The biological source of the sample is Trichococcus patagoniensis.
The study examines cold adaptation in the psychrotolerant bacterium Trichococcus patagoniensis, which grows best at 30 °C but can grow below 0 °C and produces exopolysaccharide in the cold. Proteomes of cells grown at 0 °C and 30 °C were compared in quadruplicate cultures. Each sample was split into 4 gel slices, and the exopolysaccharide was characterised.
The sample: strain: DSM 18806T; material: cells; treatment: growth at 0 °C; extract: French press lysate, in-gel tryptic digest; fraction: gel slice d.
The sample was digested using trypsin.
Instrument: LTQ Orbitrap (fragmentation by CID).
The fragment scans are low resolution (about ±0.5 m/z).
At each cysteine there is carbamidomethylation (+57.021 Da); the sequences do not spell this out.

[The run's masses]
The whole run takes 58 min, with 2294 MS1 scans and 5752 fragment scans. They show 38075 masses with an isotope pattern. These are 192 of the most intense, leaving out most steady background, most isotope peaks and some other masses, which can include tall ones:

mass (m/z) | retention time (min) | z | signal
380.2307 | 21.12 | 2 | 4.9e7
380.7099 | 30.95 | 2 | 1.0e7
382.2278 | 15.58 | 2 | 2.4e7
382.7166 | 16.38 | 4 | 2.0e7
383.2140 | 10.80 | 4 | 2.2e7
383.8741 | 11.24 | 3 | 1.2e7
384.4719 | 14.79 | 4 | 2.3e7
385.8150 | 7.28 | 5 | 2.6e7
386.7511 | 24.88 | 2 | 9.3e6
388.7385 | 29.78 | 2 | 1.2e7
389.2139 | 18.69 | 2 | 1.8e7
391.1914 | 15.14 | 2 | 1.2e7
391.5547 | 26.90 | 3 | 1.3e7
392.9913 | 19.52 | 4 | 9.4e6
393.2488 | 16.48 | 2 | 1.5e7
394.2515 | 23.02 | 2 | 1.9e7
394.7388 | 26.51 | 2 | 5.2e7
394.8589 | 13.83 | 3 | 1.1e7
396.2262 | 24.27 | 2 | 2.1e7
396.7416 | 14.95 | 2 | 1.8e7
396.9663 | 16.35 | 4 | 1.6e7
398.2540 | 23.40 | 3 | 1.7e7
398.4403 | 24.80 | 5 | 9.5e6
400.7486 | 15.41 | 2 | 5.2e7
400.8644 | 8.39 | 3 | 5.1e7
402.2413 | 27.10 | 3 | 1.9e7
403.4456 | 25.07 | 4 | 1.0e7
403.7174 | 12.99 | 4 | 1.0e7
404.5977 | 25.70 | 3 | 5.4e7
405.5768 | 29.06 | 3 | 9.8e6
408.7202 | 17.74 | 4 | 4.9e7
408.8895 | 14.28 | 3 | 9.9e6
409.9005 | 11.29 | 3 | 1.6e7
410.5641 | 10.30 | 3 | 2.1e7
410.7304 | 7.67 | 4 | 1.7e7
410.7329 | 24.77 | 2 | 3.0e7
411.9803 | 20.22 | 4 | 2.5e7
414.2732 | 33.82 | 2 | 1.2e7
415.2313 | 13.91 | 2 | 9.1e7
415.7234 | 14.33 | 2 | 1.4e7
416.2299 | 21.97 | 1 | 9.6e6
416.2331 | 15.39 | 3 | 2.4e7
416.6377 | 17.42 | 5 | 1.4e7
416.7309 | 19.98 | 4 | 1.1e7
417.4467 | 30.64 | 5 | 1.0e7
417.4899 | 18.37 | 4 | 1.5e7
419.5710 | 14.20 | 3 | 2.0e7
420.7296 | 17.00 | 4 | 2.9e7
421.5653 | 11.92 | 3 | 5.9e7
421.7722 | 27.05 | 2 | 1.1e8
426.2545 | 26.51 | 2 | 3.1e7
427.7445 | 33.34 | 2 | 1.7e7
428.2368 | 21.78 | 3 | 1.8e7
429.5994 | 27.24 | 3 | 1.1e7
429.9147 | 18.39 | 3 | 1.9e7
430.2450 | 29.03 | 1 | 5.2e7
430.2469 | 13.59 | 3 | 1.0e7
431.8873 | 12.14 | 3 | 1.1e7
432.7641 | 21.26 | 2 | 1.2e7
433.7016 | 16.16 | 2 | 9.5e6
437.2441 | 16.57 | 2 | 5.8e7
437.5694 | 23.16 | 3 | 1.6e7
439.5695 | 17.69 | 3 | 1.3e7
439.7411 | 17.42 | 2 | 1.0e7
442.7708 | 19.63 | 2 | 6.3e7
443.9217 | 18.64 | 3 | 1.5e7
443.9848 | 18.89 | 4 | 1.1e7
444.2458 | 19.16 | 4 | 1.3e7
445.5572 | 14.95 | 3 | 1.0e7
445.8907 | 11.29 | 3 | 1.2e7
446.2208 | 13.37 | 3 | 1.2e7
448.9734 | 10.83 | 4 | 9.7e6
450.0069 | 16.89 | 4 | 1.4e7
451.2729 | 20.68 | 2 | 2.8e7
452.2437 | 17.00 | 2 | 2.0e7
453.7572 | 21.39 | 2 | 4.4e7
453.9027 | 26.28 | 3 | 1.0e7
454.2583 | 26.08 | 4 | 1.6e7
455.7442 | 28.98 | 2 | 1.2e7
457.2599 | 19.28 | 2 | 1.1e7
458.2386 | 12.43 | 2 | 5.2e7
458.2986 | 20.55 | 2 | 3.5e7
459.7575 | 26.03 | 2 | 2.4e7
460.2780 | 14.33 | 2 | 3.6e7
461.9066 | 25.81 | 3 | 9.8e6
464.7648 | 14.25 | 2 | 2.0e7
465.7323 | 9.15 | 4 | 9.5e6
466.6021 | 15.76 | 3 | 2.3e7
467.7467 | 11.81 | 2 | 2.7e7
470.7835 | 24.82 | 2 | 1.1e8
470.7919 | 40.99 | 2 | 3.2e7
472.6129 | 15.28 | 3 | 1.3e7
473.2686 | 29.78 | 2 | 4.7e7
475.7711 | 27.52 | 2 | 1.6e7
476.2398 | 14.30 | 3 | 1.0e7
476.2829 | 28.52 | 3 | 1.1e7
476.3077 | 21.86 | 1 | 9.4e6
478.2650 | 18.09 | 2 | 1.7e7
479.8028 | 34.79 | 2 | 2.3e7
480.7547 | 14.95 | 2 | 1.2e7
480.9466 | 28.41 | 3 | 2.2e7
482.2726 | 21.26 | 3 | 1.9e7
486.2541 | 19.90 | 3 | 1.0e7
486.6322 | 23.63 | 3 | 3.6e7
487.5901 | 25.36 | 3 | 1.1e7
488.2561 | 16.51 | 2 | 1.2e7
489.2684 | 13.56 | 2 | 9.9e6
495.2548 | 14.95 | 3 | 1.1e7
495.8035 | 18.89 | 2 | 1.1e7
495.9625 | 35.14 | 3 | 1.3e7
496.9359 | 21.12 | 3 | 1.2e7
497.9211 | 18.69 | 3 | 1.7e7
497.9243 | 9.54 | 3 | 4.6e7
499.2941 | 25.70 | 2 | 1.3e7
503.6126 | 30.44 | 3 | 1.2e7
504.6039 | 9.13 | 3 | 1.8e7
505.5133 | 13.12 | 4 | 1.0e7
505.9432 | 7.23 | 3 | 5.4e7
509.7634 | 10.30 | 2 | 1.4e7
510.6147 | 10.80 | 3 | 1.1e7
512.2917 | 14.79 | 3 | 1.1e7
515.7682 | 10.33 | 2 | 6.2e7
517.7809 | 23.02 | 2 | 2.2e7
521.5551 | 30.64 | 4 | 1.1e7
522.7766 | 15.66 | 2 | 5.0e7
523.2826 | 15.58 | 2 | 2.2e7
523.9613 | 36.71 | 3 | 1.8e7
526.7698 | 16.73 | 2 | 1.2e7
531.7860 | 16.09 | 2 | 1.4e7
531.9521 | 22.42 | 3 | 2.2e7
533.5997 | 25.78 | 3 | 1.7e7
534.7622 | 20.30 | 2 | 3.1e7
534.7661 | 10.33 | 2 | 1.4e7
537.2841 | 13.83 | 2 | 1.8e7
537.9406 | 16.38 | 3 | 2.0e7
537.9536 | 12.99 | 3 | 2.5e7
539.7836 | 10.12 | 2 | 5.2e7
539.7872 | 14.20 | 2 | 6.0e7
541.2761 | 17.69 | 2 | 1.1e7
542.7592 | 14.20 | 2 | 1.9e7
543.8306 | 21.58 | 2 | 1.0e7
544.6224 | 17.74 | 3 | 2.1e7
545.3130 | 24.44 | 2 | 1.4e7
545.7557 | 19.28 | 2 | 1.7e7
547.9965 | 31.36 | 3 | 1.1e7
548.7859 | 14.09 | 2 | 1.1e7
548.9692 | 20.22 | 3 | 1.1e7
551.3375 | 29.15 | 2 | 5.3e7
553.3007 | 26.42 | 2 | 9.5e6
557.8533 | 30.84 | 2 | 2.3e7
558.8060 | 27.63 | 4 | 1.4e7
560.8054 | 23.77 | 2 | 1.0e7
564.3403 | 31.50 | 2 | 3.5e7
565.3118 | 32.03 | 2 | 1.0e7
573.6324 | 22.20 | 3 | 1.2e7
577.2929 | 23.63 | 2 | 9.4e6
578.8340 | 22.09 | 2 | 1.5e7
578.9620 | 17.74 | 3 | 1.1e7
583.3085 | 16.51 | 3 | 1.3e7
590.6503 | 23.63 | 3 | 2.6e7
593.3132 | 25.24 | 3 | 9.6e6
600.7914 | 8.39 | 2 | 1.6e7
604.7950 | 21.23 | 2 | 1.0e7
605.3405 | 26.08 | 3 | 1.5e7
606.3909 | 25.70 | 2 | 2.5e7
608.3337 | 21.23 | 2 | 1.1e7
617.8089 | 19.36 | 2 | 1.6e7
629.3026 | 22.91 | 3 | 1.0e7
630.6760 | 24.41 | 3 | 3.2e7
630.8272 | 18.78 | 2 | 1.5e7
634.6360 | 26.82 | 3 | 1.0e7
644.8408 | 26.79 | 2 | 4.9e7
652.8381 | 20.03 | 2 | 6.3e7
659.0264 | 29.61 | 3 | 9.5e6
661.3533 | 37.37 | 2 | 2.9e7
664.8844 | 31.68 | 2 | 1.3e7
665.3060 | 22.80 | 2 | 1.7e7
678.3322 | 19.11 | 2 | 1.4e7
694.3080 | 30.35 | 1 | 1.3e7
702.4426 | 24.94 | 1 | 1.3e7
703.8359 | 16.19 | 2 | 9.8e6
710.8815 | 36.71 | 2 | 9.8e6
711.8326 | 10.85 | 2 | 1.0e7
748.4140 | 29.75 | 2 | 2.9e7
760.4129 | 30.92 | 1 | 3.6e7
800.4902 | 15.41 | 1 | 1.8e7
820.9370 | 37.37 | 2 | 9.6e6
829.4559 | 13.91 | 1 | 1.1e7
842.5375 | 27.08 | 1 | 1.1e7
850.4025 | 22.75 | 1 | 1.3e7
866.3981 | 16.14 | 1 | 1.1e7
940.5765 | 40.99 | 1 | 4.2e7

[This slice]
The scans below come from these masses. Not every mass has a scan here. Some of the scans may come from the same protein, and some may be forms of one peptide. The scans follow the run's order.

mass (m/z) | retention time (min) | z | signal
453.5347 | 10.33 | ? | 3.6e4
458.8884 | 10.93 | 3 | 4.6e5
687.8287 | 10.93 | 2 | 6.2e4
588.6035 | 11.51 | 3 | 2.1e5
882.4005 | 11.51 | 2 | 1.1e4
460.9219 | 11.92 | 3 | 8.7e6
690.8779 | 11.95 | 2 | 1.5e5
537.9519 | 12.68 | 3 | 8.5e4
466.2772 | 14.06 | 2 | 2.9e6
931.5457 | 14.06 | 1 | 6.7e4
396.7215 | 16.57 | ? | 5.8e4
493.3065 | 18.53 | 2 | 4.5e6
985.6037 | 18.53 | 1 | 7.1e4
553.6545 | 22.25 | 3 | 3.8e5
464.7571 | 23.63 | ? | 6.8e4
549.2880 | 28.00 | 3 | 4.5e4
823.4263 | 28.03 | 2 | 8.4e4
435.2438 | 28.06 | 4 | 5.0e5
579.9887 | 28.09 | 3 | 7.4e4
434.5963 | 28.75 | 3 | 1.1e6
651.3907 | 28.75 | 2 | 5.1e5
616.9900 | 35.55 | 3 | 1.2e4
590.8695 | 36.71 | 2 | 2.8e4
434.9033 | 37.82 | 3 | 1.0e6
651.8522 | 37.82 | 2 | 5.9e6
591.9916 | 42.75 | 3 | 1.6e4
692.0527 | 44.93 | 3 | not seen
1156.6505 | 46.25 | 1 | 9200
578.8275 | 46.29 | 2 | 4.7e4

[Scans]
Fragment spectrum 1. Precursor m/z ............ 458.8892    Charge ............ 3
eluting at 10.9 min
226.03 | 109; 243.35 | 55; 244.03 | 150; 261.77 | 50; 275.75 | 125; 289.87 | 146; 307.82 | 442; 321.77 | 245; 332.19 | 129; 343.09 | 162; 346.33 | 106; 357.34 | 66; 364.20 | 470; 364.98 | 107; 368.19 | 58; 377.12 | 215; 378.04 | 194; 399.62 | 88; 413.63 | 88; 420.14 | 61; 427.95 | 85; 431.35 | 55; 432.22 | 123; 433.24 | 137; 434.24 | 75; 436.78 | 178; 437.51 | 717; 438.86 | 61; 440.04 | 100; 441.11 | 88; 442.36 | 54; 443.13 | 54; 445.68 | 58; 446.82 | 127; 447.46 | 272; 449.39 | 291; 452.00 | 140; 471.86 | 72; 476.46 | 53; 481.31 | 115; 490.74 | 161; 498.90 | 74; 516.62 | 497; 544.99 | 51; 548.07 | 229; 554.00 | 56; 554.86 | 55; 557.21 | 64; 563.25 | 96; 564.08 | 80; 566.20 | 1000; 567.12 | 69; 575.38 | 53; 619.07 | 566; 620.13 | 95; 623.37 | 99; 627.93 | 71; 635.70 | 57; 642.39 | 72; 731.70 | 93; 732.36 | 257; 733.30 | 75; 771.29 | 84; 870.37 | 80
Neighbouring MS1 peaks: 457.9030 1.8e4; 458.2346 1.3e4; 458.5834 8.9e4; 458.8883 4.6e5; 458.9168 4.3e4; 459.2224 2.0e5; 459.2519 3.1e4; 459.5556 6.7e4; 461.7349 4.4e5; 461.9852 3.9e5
Possible sequences:
  NEVAAVREEDDK (prob. 99%)
Protein: Large ribosomal subunit protein bL17 (rplQ, A0A2T5IP66)
Explained peaks: 566.20: y10++; 516.62: y9++; 377.12: y3; 343.09: b3; 490.74: b9-H2O++; 244.03: b2; 481.31: y8++; 226.03: b2-H2O; 445.68: y7++

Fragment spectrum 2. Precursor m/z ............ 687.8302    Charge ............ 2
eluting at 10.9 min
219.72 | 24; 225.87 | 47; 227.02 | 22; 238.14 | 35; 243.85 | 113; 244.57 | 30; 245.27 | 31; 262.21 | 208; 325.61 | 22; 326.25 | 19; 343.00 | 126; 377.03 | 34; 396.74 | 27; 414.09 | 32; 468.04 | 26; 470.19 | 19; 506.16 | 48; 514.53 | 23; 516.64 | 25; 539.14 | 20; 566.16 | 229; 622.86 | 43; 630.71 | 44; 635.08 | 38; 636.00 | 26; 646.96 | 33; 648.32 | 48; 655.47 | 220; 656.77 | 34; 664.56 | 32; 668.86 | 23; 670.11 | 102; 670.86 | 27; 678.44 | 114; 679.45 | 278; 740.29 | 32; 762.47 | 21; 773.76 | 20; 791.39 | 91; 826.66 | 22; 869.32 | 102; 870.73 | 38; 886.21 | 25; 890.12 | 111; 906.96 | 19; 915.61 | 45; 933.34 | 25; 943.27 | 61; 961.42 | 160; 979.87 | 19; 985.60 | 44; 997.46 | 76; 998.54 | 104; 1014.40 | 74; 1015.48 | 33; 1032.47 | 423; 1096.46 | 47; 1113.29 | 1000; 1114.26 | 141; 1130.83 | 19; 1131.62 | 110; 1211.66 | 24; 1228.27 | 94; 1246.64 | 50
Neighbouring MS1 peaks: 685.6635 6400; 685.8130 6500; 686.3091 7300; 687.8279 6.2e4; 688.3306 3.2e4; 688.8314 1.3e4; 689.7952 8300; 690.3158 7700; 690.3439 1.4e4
The same neutral mass as scan 1, in a different charge state and at about the same time. Shared peaks include scan 1's b2, b3 and y3.
Possible sequences:
  NEVAAVREEDDK (prob. 99%)
Protein: Large ribosomal subunit protein bL17 (rplQ, A0A2T5IP66)
Explained peaks: 1113.29: b10; 1032.47: y9; 566.16: b6-H2O or y10++; 262.21: y2; 961.42: y8; 1114.26: b10 M+1; 343.00: b3; 243.85: b2; 890.12: y7; 1131.62: y10; 998.54: b9; 869.32: b8; 1228.27: b11; 791.39: y6; 1014.40: y9-H2O; 943.27: y8-H2O; 506.16: y4; 1096.46: b10-NH3; 630.71: y11++; 635.08: y5; 377.03: y3; 740.29: b7; 414.09: b4; 468.04: b5-NH3

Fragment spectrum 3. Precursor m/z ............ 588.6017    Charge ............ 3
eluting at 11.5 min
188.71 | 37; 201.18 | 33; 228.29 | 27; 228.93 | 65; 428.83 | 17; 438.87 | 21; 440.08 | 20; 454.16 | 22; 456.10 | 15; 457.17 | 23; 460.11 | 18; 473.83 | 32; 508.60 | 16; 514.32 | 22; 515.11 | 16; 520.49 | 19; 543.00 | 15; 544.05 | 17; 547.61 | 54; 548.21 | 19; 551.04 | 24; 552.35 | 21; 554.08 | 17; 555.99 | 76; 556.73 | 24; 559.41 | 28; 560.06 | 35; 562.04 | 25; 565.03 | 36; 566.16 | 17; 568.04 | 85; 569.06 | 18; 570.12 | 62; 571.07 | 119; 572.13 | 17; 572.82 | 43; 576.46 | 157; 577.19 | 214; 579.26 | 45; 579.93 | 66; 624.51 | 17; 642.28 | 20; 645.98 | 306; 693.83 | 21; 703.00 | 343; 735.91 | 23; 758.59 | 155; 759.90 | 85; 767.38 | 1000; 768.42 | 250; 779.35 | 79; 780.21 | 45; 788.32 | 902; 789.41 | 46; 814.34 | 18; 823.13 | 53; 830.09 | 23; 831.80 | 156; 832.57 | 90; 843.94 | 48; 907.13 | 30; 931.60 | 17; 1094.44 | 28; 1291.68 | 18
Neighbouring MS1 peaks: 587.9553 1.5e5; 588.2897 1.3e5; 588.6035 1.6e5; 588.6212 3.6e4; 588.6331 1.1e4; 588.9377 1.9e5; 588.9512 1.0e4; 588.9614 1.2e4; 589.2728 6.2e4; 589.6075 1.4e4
Possible sequences:
  STGNNPVYTTSGERGHS (prob. 90%)
Protein: General stress protein 13 (C8U37_112117, A0A2T5IJ48)
Explained peaks: 788.32: y15++; 703.00: y13++; 645.98: y12++; 571.07: b6; 759.90: y14++; 1094.44: y10; 562.04: b11++; 693.83: y13-H2O++; 642.28: y6; 572.13: b6 M+1

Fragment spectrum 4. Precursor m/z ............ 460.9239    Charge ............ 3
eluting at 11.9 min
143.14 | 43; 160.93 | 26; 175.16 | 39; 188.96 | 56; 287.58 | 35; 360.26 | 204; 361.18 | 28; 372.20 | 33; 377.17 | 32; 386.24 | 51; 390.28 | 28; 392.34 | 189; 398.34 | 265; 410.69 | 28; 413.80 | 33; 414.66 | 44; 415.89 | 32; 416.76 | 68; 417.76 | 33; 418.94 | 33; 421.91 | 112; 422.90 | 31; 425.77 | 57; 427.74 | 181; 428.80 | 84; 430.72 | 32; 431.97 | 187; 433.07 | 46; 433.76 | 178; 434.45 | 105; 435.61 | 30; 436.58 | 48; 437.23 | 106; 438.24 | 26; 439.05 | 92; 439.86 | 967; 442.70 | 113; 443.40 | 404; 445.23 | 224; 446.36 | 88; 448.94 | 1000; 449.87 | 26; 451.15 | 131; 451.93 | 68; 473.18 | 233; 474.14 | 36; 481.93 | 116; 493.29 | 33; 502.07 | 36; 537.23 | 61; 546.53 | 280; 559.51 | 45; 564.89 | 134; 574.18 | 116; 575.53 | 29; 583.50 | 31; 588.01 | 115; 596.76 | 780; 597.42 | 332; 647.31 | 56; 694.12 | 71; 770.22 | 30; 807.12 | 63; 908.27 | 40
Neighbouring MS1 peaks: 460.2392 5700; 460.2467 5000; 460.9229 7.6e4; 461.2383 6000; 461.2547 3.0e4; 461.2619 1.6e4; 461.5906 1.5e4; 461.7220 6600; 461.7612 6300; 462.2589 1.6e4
Possible sequences:
  STTEKM(ox)ITLGKR (prob. 99%)
Protein: Large ribosomal subunit protein bL17 (rplQ, A0A2T5IP66)
Explained peaks: 596.76: y10++; 546.53: y9++; 398.34: y10+++; 473.18: y4; 360.26: y3; 431.97: y11+++; 574.18: y5; 481.93: y8++; 694.12: b6; 188.96: b2; 647.31: y11++; 908.27: b8; 175.16: y1; 474.14: y4 M+1; 418.94: b4; 361.18: y3 M+1; 160.93: a2

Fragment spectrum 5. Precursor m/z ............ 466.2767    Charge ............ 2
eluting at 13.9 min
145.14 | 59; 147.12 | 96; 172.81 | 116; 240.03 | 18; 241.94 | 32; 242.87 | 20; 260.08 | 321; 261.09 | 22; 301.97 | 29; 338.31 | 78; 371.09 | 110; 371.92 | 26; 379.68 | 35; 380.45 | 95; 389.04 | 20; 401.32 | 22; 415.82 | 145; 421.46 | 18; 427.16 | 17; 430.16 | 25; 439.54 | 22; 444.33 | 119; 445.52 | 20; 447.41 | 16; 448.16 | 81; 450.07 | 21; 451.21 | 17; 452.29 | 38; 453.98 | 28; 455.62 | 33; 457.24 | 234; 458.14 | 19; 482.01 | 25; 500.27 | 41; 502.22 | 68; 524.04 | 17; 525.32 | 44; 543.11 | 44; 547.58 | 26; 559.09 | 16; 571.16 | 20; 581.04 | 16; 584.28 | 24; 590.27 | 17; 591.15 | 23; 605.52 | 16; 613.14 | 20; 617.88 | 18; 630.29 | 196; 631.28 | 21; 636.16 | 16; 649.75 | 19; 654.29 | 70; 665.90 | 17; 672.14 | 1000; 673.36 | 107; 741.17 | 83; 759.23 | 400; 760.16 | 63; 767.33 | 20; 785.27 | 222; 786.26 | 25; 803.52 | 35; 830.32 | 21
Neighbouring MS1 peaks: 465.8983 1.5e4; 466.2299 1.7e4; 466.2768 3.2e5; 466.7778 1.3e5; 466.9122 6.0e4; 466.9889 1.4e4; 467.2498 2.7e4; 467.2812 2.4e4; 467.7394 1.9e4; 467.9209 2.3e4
Possible sequences:
  TAEKLEIK (prob. 99%)
Protein: Large ribosomal subunit protein uL10 (rplJ, A0A2T5IJD6)
Explained peaks: 672.14: b6; 759.23: y6; 260.08: y2; 457.24: p-H2O++; 785.27: b7; 630.29: y5; 415.82: y7++; 172.81: b2; 371.09: y3-H2O or y6-H2O++; 147.12: y1; 380.45: y6++; 741.17: y6-H2O; 654.29: b6-H2O; 502.22: y4; 760.16: y6 M+1; 543.11: b5; 241.94: y2-H2O; 301.97: b3; 430.16: b4; 786.26: b7 M+1; 830.32: y7; 631.28: y5 M+1; 389.04: y3; 613.14: y5-NH3; 767.33: b7-H2O

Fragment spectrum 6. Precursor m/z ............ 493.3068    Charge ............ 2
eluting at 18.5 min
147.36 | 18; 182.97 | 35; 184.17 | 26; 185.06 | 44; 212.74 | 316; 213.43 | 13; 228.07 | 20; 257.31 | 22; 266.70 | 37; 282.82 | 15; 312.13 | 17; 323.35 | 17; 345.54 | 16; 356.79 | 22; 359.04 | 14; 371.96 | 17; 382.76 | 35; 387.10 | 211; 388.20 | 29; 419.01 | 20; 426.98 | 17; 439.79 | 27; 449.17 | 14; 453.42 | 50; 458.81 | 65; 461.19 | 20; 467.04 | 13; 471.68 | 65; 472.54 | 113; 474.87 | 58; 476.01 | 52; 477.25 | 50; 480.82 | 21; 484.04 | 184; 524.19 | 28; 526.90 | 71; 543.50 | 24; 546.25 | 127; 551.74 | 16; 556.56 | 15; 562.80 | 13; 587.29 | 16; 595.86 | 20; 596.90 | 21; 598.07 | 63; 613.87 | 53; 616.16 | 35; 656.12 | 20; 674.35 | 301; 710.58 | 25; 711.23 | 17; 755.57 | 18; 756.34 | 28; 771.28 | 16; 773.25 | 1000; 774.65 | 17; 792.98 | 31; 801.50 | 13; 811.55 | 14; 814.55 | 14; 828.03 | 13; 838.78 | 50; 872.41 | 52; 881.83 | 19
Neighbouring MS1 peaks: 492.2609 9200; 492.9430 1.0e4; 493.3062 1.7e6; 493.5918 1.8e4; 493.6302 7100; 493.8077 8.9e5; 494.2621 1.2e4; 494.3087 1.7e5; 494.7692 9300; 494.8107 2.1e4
Possible sequences:
  IVVQSALQK (prob. 99%)
Protein: Large ribosomal subunit protein bL17 (rplQ, A0A2T5IP66)
Explained peaks: 773.25: y7; 212.74: b2; 674.35: y6; 387.10: y7++; 484.04: p-H2O++; 546.25: y5; 598.07: b6; 872.41: y8; 185.06: a2; 756.34: y7-NH3

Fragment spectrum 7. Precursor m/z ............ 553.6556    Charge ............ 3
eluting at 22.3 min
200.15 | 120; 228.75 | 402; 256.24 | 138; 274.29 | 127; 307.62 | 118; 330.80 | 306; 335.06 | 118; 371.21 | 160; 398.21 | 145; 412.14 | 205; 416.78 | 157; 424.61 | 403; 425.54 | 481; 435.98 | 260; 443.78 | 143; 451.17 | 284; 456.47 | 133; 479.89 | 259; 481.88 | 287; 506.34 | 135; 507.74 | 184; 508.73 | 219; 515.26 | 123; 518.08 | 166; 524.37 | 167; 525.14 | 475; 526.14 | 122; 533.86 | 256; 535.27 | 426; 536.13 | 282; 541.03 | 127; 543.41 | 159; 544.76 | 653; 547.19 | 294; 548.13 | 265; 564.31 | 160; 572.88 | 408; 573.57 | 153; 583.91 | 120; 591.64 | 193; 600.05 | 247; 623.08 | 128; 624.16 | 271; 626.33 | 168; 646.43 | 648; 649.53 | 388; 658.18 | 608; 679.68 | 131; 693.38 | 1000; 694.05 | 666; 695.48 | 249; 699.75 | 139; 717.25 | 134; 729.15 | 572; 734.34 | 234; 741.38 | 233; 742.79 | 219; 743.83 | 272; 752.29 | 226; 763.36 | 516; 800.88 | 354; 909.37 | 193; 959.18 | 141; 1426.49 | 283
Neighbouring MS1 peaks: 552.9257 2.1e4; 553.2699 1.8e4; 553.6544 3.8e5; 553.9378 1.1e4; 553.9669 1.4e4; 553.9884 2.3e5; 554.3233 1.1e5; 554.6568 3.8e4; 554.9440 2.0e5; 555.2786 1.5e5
Possible sequences:
  RLAAAYVRNEVAAVR (prob. 99%)
Protein: Large ribosomal subunit protein bL17 (rplQ, A0A2T5IP66)
Explained peaks: 693.38: b13++; 646.43: b6; 658.18: b12++; 572.88: b10++; 451.17: b8++; 624.16: y11++; 695.48: y13++; 752.29: y14++; 508.73: b9++; 742.79: b14++ or y14-H2O++; 412.14: b4; 507.74: y9++; 626.33: y6-H2O; 416.78: y11+++; 398.21: y4-H2O; 256.24: y2-H2O; 274.29: y2; 515.26: y5

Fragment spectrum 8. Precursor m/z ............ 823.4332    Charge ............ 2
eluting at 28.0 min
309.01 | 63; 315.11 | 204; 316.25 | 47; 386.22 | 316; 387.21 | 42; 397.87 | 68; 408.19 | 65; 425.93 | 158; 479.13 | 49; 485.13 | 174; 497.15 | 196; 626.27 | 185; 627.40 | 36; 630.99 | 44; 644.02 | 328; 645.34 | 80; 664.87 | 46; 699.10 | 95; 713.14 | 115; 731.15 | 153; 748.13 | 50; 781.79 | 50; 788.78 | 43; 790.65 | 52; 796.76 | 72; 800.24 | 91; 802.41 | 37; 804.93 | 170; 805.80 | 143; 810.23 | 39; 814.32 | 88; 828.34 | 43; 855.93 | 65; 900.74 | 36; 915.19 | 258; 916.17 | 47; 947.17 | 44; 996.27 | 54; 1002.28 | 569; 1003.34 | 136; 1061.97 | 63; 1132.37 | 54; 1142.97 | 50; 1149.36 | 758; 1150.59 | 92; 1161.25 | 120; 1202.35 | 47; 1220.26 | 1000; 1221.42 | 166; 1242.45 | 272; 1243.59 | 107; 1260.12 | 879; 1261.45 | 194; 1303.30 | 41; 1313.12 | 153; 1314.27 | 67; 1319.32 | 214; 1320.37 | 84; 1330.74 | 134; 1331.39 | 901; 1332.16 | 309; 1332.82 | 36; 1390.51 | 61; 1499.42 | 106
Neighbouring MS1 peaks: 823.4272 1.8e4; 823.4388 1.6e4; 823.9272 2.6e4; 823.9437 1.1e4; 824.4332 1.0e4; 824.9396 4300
Possible sequences:
  GPTAVAFSSEDVVAPAK (prob. 99%)
Protein: Large ribosomal subunit protein uL10 (rplJ, A0A2T5IJD6)
Explained peaks: 1220.26: y12; 1331.39: b14; 1260.12: b13; 1149.36: y11; 1002.28: y10; 644.02: b7; 386.22: y4; 1242.45: b13-H2O; 915.19: y9; 1319.32: y13; 315.11: y3; 497.15: b6; 626.27: b7-H2O; 485.13: y5; 1221.42: y12 M+1; 425.93: b5; 731.15: b8; 1003.34: y10 M+1; 1161.25: b12; 713.14: b8-H2O; 1243.59: b13-H2O M+1; 1499.42: b16; 699.10: y7; 800.24: b9-H2O; 814.32: p-H2O++; 1320.37: y13 M+1; 397.87: a5; 309.01: b4-H2O; 1390.51: y14; 1132.37: y11-NH3; 479.13: b6-H2O; 1202.35: y12-H2O; 916.17: y9 M+1; 947.17: b10; 828.34: y8; 387.21: y4 M+1; 810.23: y8-H2O; 627.40: b7-H2O M+1

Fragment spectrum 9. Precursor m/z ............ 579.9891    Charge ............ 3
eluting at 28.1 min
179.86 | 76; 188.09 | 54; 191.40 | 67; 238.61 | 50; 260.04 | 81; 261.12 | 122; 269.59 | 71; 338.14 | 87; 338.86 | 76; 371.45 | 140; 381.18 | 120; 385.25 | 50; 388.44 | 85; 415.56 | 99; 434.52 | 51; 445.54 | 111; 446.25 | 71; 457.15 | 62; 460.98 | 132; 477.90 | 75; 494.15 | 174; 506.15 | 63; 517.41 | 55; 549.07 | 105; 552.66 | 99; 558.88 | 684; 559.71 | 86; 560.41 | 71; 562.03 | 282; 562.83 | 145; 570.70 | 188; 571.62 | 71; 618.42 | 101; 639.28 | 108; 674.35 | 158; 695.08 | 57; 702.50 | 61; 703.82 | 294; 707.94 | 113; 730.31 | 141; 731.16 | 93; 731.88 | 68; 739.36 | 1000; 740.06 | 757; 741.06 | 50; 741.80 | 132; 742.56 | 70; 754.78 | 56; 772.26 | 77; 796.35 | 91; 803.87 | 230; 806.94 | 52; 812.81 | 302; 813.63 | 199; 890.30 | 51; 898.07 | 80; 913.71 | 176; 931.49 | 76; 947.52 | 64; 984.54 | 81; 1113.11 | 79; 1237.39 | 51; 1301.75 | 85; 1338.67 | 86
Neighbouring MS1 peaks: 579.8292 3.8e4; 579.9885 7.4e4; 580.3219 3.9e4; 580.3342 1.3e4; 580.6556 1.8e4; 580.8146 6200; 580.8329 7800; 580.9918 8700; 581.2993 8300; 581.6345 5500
Possible sequences:
  IM(ox)AEFAKTAEKLEIK (prob. 99%)
Protein: Large ribosomal subunit protein uL10 (rplJ, A0A2T5IJD6)
Explained peaks: 739.36: y13++; 740.06: b13++; 812.81: y14++; 703.82: y12++; 460.98: b4; 261.12: b2; 639.28: y11++; 415.56: y7++; 796.35: b14++; 260.04: y2; 931.49: y8; 695.08: y12-H2O++

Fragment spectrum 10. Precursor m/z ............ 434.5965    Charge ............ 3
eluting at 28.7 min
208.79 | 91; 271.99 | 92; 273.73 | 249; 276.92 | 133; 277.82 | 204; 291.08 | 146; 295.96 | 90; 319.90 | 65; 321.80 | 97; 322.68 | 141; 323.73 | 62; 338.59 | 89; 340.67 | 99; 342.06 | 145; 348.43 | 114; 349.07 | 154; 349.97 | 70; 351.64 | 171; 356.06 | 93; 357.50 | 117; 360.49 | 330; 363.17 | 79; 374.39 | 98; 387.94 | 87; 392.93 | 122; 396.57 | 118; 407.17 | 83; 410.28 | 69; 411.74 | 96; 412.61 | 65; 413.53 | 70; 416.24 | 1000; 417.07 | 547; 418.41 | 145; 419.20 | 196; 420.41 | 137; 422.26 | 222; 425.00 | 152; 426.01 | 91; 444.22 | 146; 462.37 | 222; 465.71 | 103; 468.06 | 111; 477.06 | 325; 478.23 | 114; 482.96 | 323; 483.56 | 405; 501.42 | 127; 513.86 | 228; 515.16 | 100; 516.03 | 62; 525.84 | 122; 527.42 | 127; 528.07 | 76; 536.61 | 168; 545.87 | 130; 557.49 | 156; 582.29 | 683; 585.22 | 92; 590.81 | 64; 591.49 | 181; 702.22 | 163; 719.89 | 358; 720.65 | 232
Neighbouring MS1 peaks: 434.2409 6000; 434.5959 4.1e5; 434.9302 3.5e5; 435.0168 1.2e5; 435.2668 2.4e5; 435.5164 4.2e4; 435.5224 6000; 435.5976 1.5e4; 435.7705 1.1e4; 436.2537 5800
Possible sequences:
  KQLLVEELTTK (prob. 95%)
Protein: Large ribosomal subunit protein uL10 (rplJ, A0A2T5IJD6)
Explained peaks: 582.29: b5; 483.56: b4; 360.49: y6++; 477.06: b8++; 462.37: y4; 349.07: y3; 528.07: b9++; 410.28: y7++

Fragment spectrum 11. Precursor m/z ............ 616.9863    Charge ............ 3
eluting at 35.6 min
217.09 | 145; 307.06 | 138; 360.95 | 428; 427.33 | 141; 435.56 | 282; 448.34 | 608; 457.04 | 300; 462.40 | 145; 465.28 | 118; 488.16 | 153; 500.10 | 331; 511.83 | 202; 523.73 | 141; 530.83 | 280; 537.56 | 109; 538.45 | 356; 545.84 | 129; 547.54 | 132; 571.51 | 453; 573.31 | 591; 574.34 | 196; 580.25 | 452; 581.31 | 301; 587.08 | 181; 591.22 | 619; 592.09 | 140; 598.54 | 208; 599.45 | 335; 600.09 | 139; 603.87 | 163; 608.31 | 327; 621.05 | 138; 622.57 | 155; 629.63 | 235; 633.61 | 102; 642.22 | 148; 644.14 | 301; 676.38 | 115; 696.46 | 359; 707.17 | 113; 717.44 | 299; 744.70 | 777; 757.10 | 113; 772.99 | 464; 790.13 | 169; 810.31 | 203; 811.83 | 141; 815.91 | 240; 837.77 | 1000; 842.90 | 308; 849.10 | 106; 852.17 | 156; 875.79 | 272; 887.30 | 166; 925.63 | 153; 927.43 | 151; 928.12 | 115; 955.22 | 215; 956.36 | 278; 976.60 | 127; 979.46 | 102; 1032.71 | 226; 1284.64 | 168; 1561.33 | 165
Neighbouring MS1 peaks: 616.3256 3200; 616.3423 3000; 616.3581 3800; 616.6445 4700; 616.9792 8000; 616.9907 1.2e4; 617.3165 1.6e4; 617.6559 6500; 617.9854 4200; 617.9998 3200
Possible sequences:
  M(ox)RLNIILECVETGER (prob. 99%)
Protein: Large ribosomal subunit protein bL33 (rpmG, A0A2T5IQ46)
Explained peaks: 837.77: b14++; 744.70: b12++; 591.22: y5; 772.99: y13++ or b13++; 580.25: b9++; 360.95: y3; 500.10: b8++; 644.14: b5; 435.56: b7++; 629.63: b10++; 592.09: y5 M+1; 757.10: b6; 537.56: y9-H2O++; 979.46: y8

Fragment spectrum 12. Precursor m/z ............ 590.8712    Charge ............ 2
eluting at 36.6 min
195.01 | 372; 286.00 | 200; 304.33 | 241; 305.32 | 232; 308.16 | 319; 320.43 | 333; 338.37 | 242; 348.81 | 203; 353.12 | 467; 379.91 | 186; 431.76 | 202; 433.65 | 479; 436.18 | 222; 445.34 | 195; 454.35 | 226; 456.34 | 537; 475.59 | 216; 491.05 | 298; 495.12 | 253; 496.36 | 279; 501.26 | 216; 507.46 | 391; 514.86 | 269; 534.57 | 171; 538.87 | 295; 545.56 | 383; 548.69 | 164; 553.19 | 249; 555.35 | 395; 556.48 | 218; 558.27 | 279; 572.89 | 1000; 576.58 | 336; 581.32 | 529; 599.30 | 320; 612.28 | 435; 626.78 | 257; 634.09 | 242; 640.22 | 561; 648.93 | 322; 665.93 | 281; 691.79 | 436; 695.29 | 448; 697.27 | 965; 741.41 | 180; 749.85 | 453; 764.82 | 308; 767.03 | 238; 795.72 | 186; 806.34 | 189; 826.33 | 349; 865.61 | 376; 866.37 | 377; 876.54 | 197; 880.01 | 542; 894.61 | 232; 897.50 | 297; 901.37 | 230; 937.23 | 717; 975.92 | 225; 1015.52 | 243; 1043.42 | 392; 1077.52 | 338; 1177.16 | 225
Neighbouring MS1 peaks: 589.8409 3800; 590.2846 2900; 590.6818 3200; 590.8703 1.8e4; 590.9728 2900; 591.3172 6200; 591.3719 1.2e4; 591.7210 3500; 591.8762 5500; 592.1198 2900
Possible sequences:
  LGISLGVSPIPK (prob. 98%)
Protein: Wyosine [tRNA(Phe)-imidazoG37] synthetase (Radical SAM superfamily) (C8U37_10851, A0A2T5IKY2)
Explained peaks: 697.27: y7; 937.23: b10; 640.22: y6; 353.12: b4-H2O; 897.50: y9; 454.35: y4; 436.18: y4-H2O; 806.34: b9-H2O

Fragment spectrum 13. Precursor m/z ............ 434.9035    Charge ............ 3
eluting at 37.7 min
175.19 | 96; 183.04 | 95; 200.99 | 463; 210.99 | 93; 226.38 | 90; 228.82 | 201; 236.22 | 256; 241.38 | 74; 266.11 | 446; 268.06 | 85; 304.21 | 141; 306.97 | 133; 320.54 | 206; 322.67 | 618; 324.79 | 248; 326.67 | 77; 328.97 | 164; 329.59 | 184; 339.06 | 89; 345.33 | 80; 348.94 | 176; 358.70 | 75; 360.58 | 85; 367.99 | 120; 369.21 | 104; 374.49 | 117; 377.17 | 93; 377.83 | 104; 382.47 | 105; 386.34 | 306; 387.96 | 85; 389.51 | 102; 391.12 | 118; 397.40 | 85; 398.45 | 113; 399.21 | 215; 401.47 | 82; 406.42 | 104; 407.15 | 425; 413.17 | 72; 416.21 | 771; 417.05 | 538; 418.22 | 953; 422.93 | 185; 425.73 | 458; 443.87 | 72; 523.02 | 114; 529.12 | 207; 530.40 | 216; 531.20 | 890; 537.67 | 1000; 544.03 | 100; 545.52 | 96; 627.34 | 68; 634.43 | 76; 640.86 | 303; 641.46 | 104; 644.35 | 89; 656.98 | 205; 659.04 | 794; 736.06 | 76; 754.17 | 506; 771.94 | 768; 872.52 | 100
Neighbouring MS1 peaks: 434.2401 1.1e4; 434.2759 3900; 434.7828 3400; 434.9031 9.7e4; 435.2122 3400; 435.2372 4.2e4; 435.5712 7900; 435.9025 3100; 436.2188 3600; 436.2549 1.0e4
Possible sequences:
  DLTTDLLINER (prob. 99%)
Protein: Large ribosomal subunit protein bL17 (rplQ, A0A2T5IP66)
Explained peaks: 537.67: y9++; 418.22: y3; 531.20: y4; 659.04: b6; 322.67: y5++; 200.99: a2; 266.11: y4++; 386.34: b7++; 228.82: b2

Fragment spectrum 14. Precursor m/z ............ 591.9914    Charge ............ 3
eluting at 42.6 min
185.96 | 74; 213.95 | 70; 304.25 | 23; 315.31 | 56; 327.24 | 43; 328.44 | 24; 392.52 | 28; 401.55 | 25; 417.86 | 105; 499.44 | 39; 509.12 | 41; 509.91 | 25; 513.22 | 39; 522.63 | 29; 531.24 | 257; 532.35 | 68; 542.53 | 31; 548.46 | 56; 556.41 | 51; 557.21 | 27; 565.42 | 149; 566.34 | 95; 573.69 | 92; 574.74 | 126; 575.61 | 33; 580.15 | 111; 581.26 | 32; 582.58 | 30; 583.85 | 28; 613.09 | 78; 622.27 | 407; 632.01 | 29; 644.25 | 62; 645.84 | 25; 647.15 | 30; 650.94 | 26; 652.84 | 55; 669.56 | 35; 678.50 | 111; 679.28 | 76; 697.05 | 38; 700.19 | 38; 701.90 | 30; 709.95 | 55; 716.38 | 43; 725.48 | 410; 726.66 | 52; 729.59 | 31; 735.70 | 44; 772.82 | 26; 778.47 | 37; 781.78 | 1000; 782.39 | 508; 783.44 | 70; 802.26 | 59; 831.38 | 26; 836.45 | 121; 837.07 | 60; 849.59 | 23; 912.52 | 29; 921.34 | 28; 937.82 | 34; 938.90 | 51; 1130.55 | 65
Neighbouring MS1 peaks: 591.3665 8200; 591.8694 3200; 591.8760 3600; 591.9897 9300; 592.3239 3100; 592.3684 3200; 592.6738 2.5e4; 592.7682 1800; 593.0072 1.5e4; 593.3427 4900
Against scan 13, the neutral mass is about 471.26 Da heavier. Recurring here: that scan's y3 and y4. Shifted by that mass, divided by the ion's charge: that scan's b2 to 700.19 (b6 here), b6 to 1130.55 (b10 here), b7++ to 622.27 (b11++ here).
Possible sequences:
  AMLRDLTTDLLINER (prob. 99%)
Protein: Large ribosomal subunit protein bL17 (rplQ, A0A2T5IP66)
Explained peaks: 622.27: b11++; 531.24: y4; 565.42: b10++; 678.50: b12++; 417.86: y3; 532.35: y4 M+1; 1130.55: b10; 644.25: y5; 513.22: y4-H2O; 700.19: b6

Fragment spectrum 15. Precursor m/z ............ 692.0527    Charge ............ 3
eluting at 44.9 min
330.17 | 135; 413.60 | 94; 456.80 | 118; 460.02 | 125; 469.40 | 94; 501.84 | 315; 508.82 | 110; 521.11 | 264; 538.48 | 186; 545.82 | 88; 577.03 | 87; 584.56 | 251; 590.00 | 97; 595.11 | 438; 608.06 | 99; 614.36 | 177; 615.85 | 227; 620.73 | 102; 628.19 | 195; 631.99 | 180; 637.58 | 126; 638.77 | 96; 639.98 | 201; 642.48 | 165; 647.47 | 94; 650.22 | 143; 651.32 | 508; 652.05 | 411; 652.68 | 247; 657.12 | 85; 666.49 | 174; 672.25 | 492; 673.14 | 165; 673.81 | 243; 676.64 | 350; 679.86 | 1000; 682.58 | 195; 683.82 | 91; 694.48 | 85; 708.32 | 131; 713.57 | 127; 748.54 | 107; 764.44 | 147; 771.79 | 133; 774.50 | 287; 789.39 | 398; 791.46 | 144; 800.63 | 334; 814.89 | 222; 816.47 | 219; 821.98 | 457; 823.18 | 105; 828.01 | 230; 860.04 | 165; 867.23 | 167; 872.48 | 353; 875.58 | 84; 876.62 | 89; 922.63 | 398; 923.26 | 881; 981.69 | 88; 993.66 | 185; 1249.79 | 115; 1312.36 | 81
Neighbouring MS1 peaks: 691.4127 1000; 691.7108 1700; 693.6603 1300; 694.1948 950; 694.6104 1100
Possible sequences:
  DLTTDLLINERIVTTEAR as its M+1 isotope (prob. 99%)
Protein: Large ribosomal subunit protein bL17 (rplQ, A0A2T5IP66)
Explained peaks: 923.26: y16++; 651.32: y11++; 821.98: y14++; 595.11: y10++; 789.39: y7; 872.48: y15++; 676.64: y6; 615.85: y16+++; 764.44: y13++; 330.17: b3; 708.32: y12++

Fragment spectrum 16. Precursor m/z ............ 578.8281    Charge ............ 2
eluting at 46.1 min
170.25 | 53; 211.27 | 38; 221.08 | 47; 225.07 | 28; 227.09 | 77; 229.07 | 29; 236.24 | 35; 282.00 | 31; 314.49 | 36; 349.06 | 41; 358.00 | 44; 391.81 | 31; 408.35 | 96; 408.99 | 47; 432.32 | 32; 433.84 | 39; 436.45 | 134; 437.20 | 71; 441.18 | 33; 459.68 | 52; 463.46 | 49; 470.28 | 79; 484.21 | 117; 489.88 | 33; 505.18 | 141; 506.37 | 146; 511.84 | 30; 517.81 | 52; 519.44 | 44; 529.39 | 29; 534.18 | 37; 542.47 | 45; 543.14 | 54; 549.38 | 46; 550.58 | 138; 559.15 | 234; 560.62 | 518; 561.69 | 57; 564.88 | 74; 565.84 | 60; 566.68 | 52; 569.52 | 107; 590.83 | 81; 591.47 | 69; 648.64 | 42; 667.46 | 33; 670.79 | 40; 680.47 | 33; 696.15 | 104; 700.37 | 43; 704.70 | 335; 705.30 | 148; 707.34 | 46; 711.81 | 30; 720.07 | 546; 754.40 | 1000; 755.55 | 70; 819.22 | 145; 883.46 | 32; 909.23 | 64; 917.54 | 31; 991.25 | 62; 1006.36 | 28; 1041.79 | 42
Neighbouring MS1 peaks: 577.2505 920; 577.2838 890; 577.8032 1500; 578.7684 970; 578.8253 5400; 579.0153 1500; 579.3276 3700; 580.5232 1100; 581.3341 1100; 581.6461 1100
Possible sequences:
  (pyro)-QLLVEELTTK (prob. 90%)
Protein: Large ribosomal subunit protein uL10 (rplJ, A0A2T5IJD6)
Explained peaks: 720.07: y6; 819.22: y7; 569.52: p-H2O++; 590.83: y5; 909.23: b8; 408.99: a4; 349.06: y3; 225.07: b2

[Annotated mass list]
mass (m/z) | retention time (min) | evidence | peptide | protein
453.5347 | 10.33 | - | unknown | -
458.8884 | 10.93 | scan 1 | NEVAAVREEDDK | rplQ
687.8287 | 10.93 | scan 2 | NEVAAVREEDDK | rplQ
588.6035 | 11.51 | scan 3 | STGNNPVYTTSGERGHS | General stress protein 13 (A0A2T5IJ48)
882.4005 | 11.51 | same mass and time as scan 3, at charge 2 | STGNNPVYTTSGERGHS | General stress protein 13 (A0A2T5IJ48)
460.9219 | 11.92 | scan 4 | STTEKM(ox)ITLGKR | rplQ
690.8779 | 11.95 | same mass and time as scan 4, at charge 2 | STTEKM(ox)ITLGKR | rplQ
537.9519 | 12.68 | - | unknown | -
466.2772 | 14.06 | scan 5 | TAEKLEIK | rplJ
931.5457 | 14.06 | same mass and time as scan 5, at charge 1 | TAEKLEIK | rplJ
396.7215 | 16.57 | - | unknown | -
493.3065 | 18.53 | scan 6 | IVVQSALQK | rplQ
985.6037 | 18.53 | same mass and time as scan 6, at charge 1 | IVVQSALQK | rplQ
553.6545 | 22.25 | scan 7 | RLAAAYVRNEVAAVR | rplQ
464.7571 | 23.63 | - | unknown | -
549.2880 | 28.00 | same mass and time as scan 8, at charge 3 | GPTAVAFSSEDVVAPAK | rplJ
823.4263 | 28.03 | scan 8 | GPTAVAFSSEDVVAPAK | rplJ
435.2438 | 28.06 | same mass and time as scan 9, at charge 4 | IM(ox)AEFAKTAEKLEIK | rplJ
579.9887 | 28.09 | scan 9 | IM(ox)AEFAKTAEKLEIK | rplJ
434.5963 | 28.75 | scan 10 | KQLLVEELTTK | rplJ
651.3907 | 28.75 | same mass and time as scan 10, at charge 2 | KQLLVEELTTK | rplJ
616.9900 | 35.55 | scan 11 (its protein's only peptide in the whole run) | M(ox)RLNIILECVETGER | rpmG (rests on one peptide)
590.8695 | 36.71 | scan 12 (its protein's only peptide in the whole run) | LGISLGVSPIPK | Wyosine [tRNA(Phe)-imidazoG37] synthetase (Radical SAM superfamily) (A0A2T5IKY2) (rests on one peptide)
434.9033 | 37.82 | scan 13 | DLTTDLLINER | rplQ
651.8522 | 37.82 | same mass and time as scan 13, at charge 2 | DLTTDLLINER | rplQ
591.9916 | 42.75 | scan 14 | AMLRDLTTDLLINER | rplQ
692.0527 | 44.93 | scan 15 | DLTTDLLINERIVTTEAR as its M+1 isotope | rplQ
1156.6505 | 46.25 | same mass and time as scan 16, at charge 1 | (pyro)-QLLVEELTTK | rplJ
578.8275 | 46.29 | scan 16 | (pyro)-QLLVEELTTK | rplJ

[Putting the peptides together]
- Scans 1, 2, 4, 6, 7, 13, 14 and 15: 7 peptides of Large ribosomal subunit protein bL17 (rplQ, A0A2T5IP66). These scans cover residues 15-36, 42-53 and 60-88 of its 126 residues.
- Scans 5, 8, 9, 10 and 16: 5 peptides of Large ribosomal subunit protein uL10 (rplJ, A0A2T5IJD6). These scans cover residues 9-19 and 79-110 of its 166 residues.